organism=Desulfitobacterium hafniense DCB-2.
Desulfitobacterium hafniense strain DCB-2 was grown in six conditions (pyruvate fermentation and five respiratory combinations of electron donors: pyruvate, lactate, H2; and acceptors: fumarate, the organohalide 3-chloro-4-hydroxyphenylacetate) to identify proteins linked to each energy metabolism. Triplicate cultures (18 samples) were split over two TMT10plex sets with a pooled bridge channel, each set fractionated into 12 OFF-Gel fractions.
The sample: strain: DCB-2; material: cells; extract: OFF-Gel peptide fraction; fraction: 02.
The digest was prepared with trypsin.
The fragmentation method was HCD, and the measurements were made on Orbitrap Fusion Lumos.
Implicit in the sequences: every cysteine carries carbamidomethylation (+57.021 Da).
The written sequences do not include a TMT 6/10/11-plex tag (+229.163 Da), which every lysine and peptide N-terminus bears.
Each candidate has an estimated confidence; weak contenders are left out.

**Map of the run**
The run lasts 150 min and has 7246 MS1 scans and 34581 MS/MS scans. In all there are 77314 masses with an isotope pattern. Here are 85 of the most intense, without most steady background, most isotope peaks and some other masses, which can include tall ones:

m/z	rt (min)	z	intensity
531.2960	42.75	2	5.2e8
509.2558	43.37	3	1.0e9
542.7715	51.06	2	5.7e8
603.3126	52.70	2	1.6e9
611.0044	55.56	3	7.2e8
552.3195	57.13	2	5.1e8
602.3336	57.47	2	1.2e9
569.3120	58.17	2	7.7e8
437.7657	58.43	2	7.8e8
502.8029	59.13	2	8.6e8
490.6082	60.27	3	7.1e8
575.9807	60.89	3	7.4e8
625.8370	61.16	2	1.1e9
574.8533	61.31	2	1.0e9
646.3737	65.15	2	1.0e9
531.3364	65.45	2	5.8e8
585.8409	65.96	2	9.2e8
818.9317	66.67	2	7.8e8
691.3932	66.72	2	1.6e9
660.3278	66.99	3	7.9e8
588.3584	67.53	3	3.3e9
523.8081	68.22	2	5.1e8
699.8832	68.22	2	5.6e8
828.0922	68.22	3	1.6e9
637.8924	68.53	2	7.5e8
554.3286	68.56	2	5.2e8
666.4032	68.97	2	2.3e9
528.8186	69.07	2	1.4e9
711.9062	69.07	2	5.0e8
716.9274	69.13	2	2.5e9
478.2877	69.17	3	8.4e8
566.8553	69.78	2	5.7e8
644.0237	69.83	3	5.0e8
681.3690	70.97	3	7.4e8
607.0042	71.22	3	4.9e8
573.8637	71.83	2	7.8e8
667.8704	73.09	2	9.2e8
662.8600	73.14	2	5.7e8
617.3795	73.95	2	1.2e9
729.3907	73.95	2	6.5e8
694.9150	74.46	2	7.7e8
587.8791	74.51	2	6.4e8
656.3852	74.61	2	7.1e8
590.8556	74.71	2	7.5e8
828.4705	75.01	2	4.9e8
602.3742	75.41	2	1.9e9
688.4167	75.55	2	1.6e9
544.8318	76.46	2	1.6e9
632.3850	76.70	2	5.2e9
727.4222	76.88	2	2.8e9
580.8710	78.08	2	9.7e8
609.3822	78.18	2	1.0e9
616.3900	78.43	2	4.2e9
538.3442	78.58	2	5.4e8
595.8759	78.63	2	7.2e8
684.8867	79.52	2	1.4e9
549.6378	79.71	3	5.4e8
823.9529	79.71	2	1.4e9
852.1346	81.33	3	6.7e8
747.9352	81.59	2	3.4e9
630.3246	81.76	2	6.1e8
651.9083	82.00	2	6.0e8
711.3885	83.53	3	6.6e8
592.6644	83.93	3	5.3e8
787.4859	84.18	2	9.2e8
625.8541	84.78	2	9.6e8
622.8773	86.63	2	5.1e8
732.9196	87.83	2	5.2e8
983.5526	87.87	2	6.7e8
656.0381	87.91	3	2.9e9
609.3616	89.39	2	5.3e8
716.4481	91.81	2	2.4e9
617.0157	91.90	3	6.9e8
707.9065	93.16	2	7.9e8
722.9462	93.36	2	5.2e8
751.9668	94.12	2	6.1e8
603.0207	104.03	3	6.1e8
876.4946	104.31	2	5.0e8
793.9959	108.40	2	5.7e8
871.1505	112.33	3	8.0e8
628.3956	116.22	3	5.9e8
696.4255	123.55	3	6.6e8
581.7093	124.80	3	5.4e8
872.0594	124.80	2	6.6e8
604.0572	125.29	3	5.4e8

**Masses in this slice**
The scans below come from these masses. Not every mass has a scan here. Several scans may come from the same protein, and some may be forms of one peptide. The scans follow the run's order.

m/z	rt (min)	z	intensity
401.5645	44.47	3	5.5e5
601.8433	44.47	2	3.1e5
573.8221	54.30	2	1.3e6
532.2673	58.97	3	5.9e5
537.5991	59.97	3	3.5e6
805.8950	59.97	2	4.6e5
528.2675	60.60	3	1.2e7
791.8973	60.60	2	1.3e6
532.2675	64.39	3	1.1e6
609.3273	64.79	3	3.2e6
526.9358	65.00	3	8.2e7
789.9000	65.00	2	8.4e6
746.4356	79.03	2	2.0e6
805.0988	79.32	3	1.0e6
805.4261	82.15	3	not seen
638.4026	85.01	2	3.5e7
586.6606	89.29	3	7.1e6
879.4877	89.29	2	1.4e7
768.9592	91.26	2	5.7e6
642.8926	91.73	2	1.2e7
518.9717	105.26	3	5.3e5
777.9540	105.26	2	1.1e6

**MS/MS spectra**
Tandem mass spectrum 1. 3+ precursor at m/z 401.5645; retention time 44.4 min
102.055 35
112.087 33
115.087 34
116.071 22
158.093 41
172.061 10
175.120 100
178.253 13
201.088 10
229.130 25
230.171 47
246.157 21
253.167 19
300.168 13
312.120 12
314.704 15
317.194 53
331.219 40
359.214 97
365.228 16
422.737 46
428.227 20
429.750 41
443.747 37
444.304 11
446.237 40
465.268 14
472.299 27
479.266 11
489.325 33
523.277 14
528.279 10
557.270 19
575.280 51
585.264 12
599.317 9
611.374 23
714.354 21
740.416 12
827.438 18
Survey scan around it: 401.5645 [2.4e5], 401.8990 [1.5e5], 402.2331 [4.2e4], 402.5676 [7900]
Peak identities: {"y1": 175.120, "b1": 359.214, "y3": 317.194, "y5": 575.280, "intact tag": 230.171, "y7^2": 422.737, "y1-NH3": 158.093, "y4": 446.237, "a1": 331.219, "b5^2": 443.747, "Imm-E": 102.055, "Imm-R-NH3": 112.087, "b2": 472.299, "y2-NH3": 229.130, "b3-NH3": 611.374, "y6-NH3": 714.354, "y2": 246.157, "y4-H2O": 428.227, "y5-H2O": 557.270, "y7-NH3": 827.438, "b3^2": 314.704, "y3-NH3": 300.168, "b4-NH3": 740.416, "b6^2": 479.266, "a2": 444.304, "internal LREE": 528.279, "internal EA": 201.088}
Suggested sequence: ELREEAAR
ID confidence: confident, 99%
Next best: -

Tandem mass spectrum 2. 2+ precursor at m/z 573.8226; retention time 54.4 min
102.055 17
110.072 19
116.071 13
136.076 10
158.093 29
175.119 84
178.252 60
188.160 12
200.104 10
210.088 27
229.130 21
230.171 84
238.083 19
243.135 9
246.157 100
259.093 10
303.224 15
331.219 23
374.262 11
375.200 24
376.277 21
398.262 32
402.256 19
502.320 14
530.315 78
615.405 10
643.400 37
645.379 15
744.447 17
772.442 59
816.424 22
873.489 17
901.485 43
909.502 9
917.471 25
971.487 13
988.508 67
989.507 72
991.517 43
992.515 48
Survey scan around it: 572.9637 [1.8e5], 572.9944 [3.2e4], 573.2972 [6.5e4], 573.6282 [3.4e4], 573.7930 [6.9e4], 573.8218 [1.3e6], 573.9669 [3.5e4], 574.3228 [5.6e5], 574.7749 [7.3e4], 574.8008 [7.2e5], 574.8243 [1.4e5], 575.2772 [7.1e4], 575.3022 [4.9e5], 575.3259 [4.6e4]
Peak identities: {"y2": 246.157, "intact tag": 230.171, "y1": 175.119, "b3": 530.315, "b5": 772.442, "b6": 901.485, "b4": 643.400, "y1-NH3": 158.093, "y3": 375.200, "b1": 331.219, "y7": 816.424, "y2-NH3": 229.130, "b2": 402.256, "Imm-E": 102.055, "a5": 744.447, "a6": 873.489, "a1": 303.224, "a3": 502.320, "a2": 374.262, "internal EE": 259.093, "a4": 615.405, "internal AQ": 200.104, "internal LE": 243.135}
Suggested sequence: TAQLEEAR
ID confidence: confident, 99%
Next best: -

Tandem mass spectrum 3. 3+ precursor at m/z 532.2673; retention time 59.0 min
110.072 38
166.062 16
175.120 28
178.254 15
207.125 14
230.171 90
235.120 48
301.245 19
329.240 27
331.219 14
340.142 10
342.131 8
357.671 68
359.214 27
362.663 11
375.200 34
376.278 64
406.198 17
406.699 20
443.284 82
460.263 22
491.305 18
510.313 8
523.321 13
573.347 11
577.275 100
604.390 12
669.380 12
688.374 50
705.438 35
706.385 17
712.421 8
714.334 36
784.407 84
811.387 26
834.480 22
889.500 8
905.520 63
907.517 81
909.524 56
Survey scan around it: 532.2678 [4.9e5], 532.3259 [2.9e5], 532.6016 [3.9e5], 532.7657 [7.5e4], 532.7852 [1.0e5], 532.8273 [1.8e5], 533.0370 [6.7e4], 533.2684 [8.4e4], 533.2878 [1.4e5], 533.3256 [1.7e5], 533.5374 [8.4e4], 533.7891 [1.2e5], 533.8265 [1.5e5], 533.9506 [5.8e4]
Peak identities: {"y4": 577.275, "intact tag": 230.171, "b5": 784.407, "b2": 443.284, "y5^2": 357.671, "internal PH": 235.120, "Imm-H": 110.072, "y5": 714.334, "y3": 375.200, "y1": 175.120, "b1": 329.240, "y6": 811.387, "a1": 301.245, "y6^2": 406.198, "internal PH-CO": 207.125, "b4": 669.380, "internal HW[Oxidation]": 340.142, "internal PED": 342.131}
Suggested sequence: VNPEDPHW[Oxidation]AER
ID confidence: fairly confident, 90%
Next best: -

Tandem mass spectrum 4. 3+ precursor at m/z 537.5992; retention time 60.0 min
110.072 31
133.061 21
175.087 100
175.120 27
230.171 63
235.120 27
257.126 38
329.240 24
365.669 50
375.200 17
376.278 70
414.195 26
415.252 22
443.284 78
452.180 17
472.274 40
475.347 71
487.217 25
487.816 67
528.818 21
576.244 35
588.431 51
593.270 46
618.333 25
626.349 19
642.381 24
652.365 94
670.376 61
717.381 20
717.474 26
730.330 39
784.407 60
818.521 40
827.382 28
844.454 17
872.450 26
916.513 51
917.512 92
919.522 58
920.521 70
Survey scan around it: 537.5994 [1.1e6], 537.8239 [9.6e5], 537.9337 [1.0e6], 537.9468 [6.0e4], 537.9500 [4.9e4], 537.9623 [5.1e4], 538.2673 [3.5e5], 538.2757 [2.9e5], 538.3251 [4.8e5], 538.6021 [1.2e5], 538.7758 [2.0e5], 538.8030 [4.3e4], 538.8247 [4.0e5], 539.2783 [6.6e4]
Relative to scan 3, this peptide measures about 16.00 Da heavier. The peaks in common include scan 3's b1, b2, b5, y1 and y3. Moved by the same mass, divided by the ion's charge: scan 3's y4 to 593.270, y5 to 730.330, y5^2 to 365.669, y6 to 827.382, y6^2 to 414.195.
Peak identities: {"b2": 443.284, "intact tag": 230.171, "b5": 784.407, "y5^2": 365.669, "y4": 593.270, "y5": 730.330, "y4-NH3": 576.244, "Imm-H": 110.072, "y6": 827.382, "y1": 175.120, "y6^2": 414.195, "b1": 329.240, "y3": 375.200}
Suggested sequence: VNPEDPHW[Dioxidation]AER
ID confidence: fairly confident, 90%
Next best: -

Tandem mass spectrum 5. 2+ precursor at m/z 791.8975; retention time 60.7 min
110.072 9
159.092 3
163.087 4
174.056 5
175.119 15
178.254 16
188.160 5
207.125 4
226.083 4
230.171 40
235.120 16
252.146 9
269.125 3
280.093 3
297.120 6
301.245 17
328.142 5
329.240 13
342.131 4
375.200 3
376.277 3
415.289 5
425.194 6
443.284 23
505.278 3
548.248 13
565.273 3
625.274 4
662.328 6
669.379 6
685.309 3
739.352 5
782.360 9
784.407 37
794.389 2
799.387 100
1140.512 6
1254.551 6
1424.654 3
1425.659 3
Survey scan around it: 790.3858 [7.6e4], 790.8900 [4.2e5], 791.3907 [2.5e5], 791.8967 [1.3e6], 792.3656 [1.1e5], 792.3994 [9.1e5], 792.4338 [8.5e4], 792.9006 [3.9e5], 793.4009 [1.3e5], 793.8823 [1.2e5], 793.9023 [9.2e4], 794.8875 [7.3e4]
Against scan 3, the neutral mass is about 12.00 Da lighter. The peaks in common include that scan's b1, b2, b4, b5, y1 and y3. Shifted by that mass: that scan's y4 to 565.273, y6 to 799.387.
Peak identities: {"y6": 799.387, "intact tag": 230.171, "b5": 784.407, "b2": 443.284, "a1": 301.245, "internal PH": 235.120, "y1": 175.119, "y4-NH3": 548.248, "b1": 329.240, "y6-NH3": 782.360, "Imm-H": 110.072, "y9": 1140.512, "b4": 669.379, "y10": 1254.551, "internal PHW[Trp->Kynurenin]": 425.194, "internal HW[Trp->Kynurenin]": 328.142, "a2": 415.289, "internal PHW[Trp->Kynurenin]AE": 625.274, "internal PED": 342.131, "internal PH-CO": 207.125, "y4": 565.273, "Imm-W": 159.092, "y3": 375.200, "y5-NH3": 685.309}
Suggested sequence: VNPEDPHW[Trp->Kynurenin]AER
ID confidence: fairly confident, 90%
Next best: -

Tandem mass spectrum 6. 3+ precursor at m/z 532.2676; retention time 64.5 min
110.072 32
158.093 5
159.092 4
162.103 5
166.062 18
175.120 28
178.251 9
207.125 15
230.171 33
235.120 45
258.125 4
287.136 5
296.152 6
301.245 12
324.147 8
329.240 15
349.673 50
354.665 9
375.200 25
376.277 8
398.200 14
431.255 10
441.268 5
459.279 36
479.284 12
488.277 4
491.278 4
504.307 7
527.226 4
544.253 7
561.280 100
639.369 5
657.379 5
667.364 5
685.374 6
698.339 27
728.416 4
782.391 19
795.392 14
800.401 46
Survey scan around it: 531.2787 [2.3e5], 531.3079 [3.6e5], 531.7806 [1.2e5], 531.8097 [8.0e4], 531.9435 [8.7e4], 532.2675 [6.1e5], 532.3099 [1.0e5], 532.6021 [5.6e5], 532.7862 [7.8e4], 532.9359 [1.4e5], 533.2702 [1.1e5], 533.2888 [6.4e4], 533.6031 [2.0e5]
Peak identities: nothing assigned
Suggested sequence: no reliable match

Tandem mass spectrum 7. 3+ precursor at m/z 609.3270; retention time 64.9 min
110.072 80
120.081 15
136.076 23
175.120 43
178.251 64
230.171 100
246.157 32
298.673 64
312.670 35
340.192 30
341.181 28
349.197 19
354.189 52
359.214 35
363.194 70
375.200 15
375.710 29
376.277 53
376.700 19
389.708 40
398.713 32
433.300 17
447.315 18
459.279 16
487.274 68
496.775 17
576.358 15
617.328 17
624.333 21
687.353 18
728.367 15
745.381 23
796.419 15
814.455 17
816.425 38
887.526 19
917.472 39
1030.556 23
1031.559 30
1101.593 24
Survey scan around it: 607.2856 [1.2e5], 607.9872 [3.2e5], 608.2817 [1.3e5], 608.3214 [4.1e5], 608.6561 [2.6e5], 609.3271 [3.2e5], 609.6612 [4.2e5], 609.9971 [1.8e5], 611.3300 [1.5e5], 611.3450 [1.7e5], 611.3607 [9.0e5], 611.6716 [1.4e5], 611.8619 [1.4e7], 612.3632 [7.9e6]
Relative to scan 2, this peptide measures about 679.33 Da heavier. Shared peaks include scan 2's y1, y2, y3 and y7.
Peak identities: {"intact tag": 230.171, "Imm-H": 110.072, "b4^2": 363.194, "b2": 487.274, "b4-H2O^2": 354.189, "y1": 175.120, "b5-H2O^2": 389.708, "y8": 917.472, "y7": 816.425, "b1": 359.214, "b3^2": 312.670, "y2": 246.157, "b5^2": 398.713, "y9 M+1": 1031.559, "y10": 1101.593, "y9": 1030.556, "y6": 745.381, "b3": 624.333, "y5": 617.328, "b7-H2O^2": 496.775, "a2": 459.279, "b5": 796.419, "y6-NH3": 728.367, "y3": 375.200}
Suggested sequence: EQHTALTAQLEEAR
ID confidence: confident, 99%
Next best: -

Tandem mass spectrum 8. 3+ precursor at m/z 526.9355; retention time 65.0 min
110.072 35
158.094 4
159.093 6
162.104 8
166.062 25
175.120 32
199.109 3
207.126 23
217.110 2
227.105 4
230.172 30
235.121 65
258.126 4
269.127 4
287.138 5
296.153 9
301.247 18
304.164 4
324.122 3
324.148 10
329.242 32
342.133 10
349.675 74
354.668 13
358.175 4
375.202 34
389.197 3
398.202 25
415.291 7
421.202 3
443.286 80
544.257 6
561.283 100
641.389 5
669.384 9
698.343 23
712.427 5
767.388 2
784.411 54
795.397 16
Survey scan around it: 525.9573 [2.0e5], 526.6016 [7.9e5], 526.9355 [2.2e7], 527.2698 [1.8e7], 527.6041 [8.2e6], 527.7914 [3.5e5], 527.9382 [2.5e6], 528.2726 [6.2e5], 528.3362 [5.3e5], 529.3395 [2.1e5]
Against scan 5, the neutral mass is about 4.00 Da lighter. The peaks in common include scan 5's b1, b2, b4, b5, y1 and y3. Shifted by that mass: that scan's y4 to 561.283, y6 to 795.397.
Peak identities: {"y4": 561.283, "b2": 443.286, "y5^2": 349.675, "internal PH": 235.121, "b5": 784.411, "Imm-H": 110.072, "y3": 375.202, "y1": 175.120, "b1": 329.242, "intact tag": 230.172, "y6^2": 398.202, "internal PH-CO": 207.126, "y5": 698.343, "a1": 301.247, "y6": 795.397, "internal PED": 342.133, "internal HW": 324.148, "internal HW-CO": 296.153, "b4": 669.384, "a2": 415.291, "y4-NH3": 544.257, "Imm-W": 159.093, "y2-NH3": 287.138, "a4": 641.389, "y2": 304.164, "y1-NH3": 158.094, "y3-NH3": 358.175, "internal PE": 227.105, "internal WA": 258.126, "y6-H2O^2": 389.197, "internal PHW": 421.202, "internal PE-CO": 199.109, "internal PED-H2O": 324.122, "b5-NH3": 767.388}
Suggested sequence: VNPEDPHWAER
ID confidence: confident, 99%
Next best: -

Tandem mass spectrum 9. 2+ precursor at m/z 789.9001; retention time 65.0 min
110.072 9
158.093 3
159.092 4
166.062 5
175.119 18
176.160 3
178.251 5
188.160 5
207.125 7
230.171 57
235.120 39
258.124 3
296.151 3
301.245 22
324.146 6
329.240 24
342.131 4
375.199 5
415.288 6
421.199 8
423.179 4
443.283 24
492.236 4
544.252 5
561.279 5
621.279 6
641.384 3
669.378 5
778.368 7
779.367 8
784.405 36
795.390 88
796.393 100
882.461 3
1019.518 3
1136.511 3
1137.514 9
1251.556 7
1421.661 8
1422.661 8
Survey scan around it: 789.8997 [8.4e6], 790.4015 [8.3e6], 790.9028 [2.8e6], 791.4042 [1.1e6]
Same neutral mass as scan 8, at another charge and at about the same time. Shared peaks include that scan's b1, b2, b4, b5, y1, y3, y4 and y6.
Peak identities: {"y6": 795.390, "intact tag": 230.171, "internal PH": 235.120, "b5": 784.405, "b2": 443.283, "b1": 329.240, "a1": 301.245, "y1": 175.119, "Imm-H": 110.072, "internal PHW": 421.199, "internal PH-CO": 207.125, "y6-NH3": 778.368, "a2": 415.288, "internal PHWAE": 621.279, "internal HW": 324.146, "b4": 669.378, "y4": 561.279, "y4-NH3": 544.252, "y3": 375.199, "internal PHWA": 492.236, "Imm-W": 159.092, "internal PED": 342.131, "a4": 641.384, "internal HW-CO": 296.151, "y1-NH3": 158.093, "y9": 1136.511, "internal WA": 258.124}
Suggested sequence: VNPEDPHWAER
ID confidence: confident, 99%
Next best: -

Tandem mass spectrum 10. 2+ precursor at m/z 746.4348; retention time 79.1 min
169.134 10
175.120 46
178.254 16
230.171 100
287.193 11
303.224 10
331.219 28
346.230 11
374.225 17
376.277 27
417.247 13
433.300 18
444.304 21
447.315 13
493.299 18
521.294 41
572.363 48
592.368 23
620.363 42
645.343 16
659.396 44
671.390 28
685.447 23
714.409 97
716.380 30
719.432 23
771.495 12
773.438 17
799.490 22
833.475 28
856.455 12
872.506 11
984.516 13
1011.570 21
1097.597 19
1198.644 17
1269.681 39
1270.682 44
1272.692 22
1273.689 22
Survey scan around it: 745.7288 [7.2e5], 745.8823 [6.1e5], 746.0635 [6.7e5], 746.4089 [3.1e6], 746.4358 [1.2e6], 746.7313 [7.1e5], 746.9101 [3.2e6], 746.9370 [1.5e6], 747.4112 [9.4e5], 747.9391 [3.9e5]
Peak identities: {"intact tag": 230.171, "y4": 659.396, "b4": 620.363, "b3": 521.294, "b6": 833.475, "y1": 376.277, "b5": 719.432, "a4": 592.368, "a3": 493.299, "y2": 433.300, "y5": 773.438, "b2": 374.225, "a2": 346.230, "y6": 872.506, "b1": 287.193}
Suggested sequence: GSFVVNPEGK
ID confidence: confident, 99%
Next best: -

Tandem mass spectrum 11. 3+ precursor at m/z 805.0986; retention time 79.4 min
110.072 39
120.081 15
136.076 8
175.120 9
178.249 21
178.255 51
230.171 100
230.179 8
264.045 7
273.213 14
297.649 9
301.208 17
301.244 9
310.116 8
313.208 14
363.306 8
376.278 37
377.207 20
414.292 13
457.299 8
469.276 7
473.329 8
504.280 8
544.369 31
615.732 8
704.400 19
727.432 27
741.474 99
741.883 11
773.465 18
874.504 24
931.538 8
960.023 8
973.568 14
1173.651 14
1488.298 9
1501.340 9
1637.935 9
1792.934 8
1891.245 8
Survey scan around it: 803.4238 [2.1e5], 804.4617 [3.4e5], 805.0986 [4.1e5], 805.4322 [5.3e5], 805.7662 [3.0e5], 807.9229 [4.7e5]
Peak identities: {"intact tag": 230.171, "Imm-H": 110.072, "y1": 376.278, "y3": 544.369, "b5": 727.432, "b6": 874.504, "y4": 704.400, "Imm-F": 120.081, "b9": 1173.651, "b7": 973.568, "b12^2": 741.883, "a1": 301.244, "b2": 457.299, "internal HGD": 310.116}
Suggested sequence: VQAAQFVAEHGDQVCPAK
ID confidence: confident, 99%
Next best: -

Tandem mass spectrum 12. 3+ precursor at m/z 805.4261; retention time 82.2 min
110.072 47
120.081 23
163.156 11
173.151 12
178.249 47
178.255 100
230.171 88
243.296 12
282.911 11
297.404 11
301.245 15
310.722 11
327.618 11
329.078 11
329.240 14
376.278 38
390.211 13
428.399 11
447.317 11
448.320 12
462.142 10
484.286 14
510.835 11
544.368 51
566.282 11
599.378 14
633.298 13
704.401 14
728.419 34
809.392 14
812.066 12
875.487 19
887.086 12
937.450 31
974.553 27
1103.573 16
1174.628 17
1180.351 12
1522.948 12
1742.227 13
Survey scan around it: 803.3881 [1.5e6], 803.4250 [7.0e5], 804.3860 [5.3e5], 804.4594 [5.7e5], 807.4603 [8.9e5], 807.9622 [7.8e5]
Against scan 11, the neutral mass is about 0.98 Da heavier. Shared peaks include scan 11's y1, y3 and y4. Moved by the same mass: scan 11's b5 to 728.419, b6 to 875.487, b7 to 974.553, b9 to 1174.628.
Peak identities: {"intact tag": 230.171, "y3": 544.368, "Imm-H": 110.072, "y1": 376.278, "b5": 728.419, "b7": 974.553, "Imm-F": 120.081, "b6": 875.487, "b9": 1174.628, "y8": 1103.573, "a1": 301.245, "b1": 329.240, "y4": 704.401, "b4": 599.378, "y2": 447.317}
Suggested sequence: VQAAQ[Deamidated]FVAEHGDQVCPAK
ID confidence: confident, 98%
Next best: -

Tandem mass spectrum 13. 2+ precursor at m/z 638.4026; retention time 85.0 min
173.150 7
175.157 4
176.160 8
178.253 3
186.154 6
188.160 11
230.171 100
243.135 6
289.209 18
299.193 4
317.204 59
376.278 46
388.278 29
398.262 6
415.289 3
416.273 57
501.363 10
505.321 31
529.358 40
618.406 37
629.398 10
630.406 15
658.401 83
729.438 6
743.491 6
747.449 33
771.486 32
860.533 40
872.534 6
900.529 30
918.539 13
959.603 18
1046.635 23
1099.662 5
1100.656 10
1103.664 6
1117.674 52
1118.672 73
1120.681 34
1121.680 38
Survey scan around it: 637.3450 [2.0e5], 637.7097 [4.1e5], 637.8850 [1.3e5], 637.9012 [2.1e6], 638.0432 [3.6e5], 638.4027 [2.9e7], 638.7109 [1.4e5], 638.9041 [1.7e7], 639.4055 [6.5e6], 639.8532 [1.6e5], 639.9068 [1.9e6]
Peak identities: {"intact tag": 230.171, "b4": 658.401, "b1": 317.204, "b2": 416.273, "y1": 376.278, "b3": 529.358, "y5": 860.533, "y3": 618.406, "y4": 747.449, "b5": 771.486, "y2": 505.321, "b6": 900.529, "a2": 388.278, "a1": 289.209, "y6": 959.603, "a4": 630.406, "prec-H2O^2": 629.398, "a3": 501.363, "b2-H2O": 398.262, "a5": 743.491, "internal LE": 243.135, "y4-H2O": 729.438, "a6": 872.534}
Suggested sequence: SVLELEK
ID confidence: confident, 99%
Next best: -

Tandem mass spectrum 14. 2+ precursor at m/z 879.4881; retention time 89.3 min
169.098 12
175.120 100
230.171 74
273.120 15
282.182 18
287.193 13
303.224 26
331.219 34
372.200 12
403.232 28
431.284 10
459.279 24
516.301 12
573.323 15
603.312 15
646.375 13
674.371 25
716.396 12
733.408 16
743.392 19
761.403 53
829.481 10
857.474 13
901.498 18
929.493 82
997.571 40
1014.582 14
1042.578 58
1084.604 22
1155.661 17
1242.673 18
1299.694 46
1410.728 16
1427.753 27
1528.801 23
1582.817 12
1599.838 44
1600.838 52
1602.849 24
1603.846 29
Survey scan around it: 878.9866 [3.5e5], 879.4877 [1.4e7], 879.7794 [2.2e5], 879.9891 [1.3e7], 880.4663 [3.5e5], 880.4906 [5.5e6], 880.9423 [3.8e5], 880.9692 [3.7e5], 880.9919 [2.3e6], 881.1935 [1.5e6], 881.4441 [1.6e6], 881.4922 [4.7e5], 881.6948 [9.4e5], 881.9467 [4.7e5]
Peak identities: {"y1": 175.120, "b8": 929.493, "intact tag": 230.171, "b9": 1042.578, "b6": 761.403, "y13": 1299.694, "y9": 997.571, "b1": 331.219, "y3": 403.232, "y14": 1427.753, "a1": 303.224, "b5": 674.371, "b2": 459.279, "y10": 1084.604, "b6-H2O": 743.392, "y12": 1242.673, "internal PAL": 282.182, "a8": 901.498, "b10": 1155.661, "y14-NH3": 1410.728, "a6": 733.408, "y5": 603.312, "y2-NH3": 273.120, "b4": 573.323, "a9": 1014.582, "a5": 646.375, "y6": 716.396, "b3": 516.301, "internal PA": 169.098, "y7": 829.481, "a2": 431.284}
Suggested sequence: TQGGTSPALLAELDR
ID confidence: confident, 99%
Next best: -

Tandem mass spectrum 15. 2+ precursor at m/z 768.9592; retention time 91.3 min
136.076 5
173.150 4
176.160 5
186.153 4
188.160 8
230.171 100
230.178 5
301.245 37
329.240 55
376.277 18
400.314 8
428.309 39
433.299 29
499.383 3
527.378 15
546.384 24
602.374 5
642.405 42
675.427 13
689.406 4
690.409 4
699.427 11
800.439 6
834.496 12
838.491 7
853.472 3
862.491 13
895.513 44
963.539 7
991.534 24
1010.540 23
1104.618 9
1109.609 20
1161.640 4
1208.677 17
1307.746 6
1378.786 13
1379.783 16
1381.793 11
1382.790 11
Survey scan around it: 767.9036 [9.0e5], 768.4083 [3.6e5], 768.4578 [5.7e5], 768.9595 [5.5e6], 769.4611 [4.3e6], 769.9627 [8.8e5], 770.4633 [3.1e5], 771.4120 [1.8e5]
Peak identities: {"intact tag": 230.171, "b1": 329.240, "y6": 895.513, "b4": 642.405, "b2": 428.309, "a1": 301.245, "y2": 433.299, "y3": 546.384, "b7": 991.534, "y7": 1010.540, "y8": 1109.609, "y1": 376.277, "y9": 1208.677, "b3": 527.378, "y4": 675.427, "b6": 862.491, "a6": 834.496, "b5": 699.427, "b8": 1104.618, "a2": 400.314, "y5": 838.491, "a7": 963.539, "Imm-Y": 136.076, "b9": 1161.640, "a3": 499.383}
Suggested sequence: VVVDGYELGK
ID confidence: confident, 99%
Next best: -

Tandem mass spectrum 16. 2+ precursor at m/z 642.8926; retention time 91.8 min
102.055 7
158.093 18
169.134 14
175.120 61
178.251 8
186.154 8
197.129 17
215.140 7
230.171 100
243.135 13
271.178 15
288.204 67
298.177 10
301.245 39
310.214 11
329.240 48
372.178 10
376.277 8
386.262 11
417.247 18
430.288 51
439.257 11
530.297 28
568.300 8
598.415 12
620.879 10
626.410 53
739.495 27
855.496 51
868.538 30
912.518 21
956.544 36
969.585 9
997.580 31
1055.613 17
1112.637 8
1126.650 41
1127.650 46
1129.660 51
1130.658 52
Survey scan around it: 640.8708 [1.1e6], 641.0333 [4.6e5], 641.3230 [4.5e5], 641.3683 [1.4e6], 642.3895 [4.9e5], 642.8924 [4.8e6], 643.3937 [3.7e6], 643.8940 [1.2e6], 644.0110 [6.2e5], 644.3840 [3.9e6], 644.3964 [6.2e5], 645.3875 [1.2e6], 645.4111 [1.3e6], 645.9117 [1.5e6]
Peak identities: {"intact tag": 230.171, "y2": 288.204, "y1": 175.120, "b4": 626.410, "y7": 855.496, "b2": 430.288, "b1": 329.240, "a1": 301.245, "y8": 956.544, "b7": 997.580, "b6": 868.538, "b5": 739.495, "y3": 417.247, "y1-NH3": 158.093, "internal PV": 197.129, "y2-NH3": 271.178, "internal PV-CO": 169.134, "internal LE": 243.135, "a4": 598.415, "internal PVLE": 439.257, "internal PVL": 310.214, "internal LEE": 372.178, "internal TPV": 298.177, "a7": 969.585, "internal PVLEE": 568.300, "Imm-E": 102.055, "internal LE-CO": 215.140}
Suggested sequence: VTPVLEELR
ID confidence: confident, 99%
Next best: -

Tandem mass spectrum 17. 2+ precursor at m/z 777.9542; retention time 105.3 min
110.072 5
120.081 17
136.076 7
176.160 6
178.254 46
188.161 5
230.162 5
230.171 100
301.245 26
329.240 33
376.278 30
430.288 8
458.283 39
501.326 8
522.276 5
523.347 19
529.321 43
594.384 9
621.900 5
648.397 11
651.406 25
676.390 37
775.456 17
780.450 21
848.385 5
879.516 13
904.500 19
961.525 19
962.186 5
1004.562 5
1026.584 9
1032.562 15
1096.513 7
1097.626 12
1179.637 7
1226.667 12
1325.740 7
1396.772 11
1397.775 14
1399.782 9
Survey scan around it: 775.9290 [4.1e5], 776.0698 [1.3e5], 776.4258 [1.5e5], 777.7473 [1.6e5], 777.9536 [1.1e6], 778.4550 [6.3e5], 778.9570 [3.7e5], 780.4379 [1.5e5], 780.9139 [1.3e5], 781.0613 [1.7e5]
Peak identities: {"intact tag": 230.171, "b3": 529.321, "b2": 458.283, "b4": 676.390, "b1": 329.240, "y1": 376.278, "a1": 301.245, "y4": 651.406, "y5": 780.450, "b7": 961.525, "y2": 523.347, "b6": 904.500, "b5": 775.456, "Imm-F": 120.081, "b8": 1032.562, "y6": 879.516, "y8": 1097.626, "y9": 1226.667, "a4": 648.397, "y7": 1026.584, "y3": 594.384, "a2": 430.288, "a3": 501.326, "b9": 1179.637, "a8": 1004.562}
Suggested sequence: VQ[Deamidated]AFVEGAFK
ID confidence: confident, 99%
Next best: -

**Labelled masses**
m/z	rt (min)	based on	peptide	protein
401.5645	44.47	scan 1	ELREEAAR	Transketolase domain protein (B8FYY8)
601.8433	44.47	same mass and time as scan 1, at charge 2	ELREEAAR	Transketolase domain protein (B8FYY8)
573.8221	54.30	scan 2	TAQLEEAR	DUF881 domain-containing protein (B8FZD3)
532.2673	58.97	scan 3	VNPEDPHW[Oxidation]AER	Transketolase domain protein (B8FYY8)
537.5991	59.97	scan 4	VNPEDPHW[Dioxidation]AER	Transketolase domain protein (B8FYY8)
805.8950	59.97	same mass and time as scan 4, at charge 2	VNPEDPHW[Dioxidation]AER	Transketolase domain protein (B8FYY8)
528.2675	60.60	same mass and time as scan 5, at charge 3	VNPEDPHW[Trp->Kynurenin]AER	Transketolase domain protein (B8FYY8)
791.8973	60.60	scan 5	VNPEDPHW[Trp->Kynurenin]AER	Transketolase domain protein (B8FYY8)
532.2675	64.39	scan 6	no label	-
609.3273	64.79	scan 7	EQHTALTAQLEEAR	DUF881 domain-containing protein (B8FZD3)
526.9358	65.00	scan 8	VNPEDPHWAER	Transketolase domain protein (B8FYY8)
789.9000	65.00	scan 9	VNPEDPHWAER	Transketolase domain protein (B8FYY8)
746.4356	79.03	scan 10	GSFVVNPEGK	Alkyl hydroperoxide reductase C (B8FTZ4)
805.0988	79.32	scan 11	VQAAQFVAEHGDQVCPAK	Alkyl hydroperoxide reductase C (B8FTZ4)
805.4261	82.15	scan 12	VQAAQ[Deamidated]FVAEHGDQVCPAK	Alkyl hydroperoxide reductase C (B8FTZ4)
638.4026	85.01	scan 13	SVLELEK	DUF881 domain-containing protein (B8FZD3)
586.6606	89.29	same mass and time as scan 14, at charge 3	TQGGTSPALLAELDR	DUF881 domain-containing protein (B8FZD3)
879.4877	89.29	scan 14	TQGGTSPALLAELDR	DUF881 domain-containing protein (B8FZD3)
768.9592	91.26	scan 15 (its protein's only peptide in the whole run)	VVVDGYELGK	ABC transporter related (B8G1K4) (rests on one peptide)
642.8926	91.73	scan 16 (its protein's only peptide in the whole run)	VTPVLEELR	Thioredoxin domain protein (B8G0E7) (rests on one peptide)
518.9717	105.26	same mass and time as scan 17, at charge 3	VQ[Deamidated]AFVEGAFK	Alkyl hydroperoxide reductase C (B8FTZ4)
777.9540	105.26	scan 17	VQ[Deamidated]AFVEGAFK	Alkyl hydroperoxide reductase C (B8FTZ4)

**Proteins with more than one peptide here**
- Scans 1, 3, 4, 5, 8 and 9: 2 peptides of Transketolase domain protein (Dhaf_4745, B8FYY8). These scans cover residues 50-60 and 268-275 of its 277 residues.
- Scans 2, 7, 13 and 14: 4 peptides of DUF881 domain-containing protein (Dhaf_0148, B8FZD3). These scans cover residues 30-36 and 61-89 of its 230 residues.
- Scans 10, 11, 12 and 17: 3 peptides of Alkyl hydroperoxide reductase C (Dhaf_0476, B8FTZ4). These scans cover residues 13-22, 121-130 and 152-169 of its 187 residues.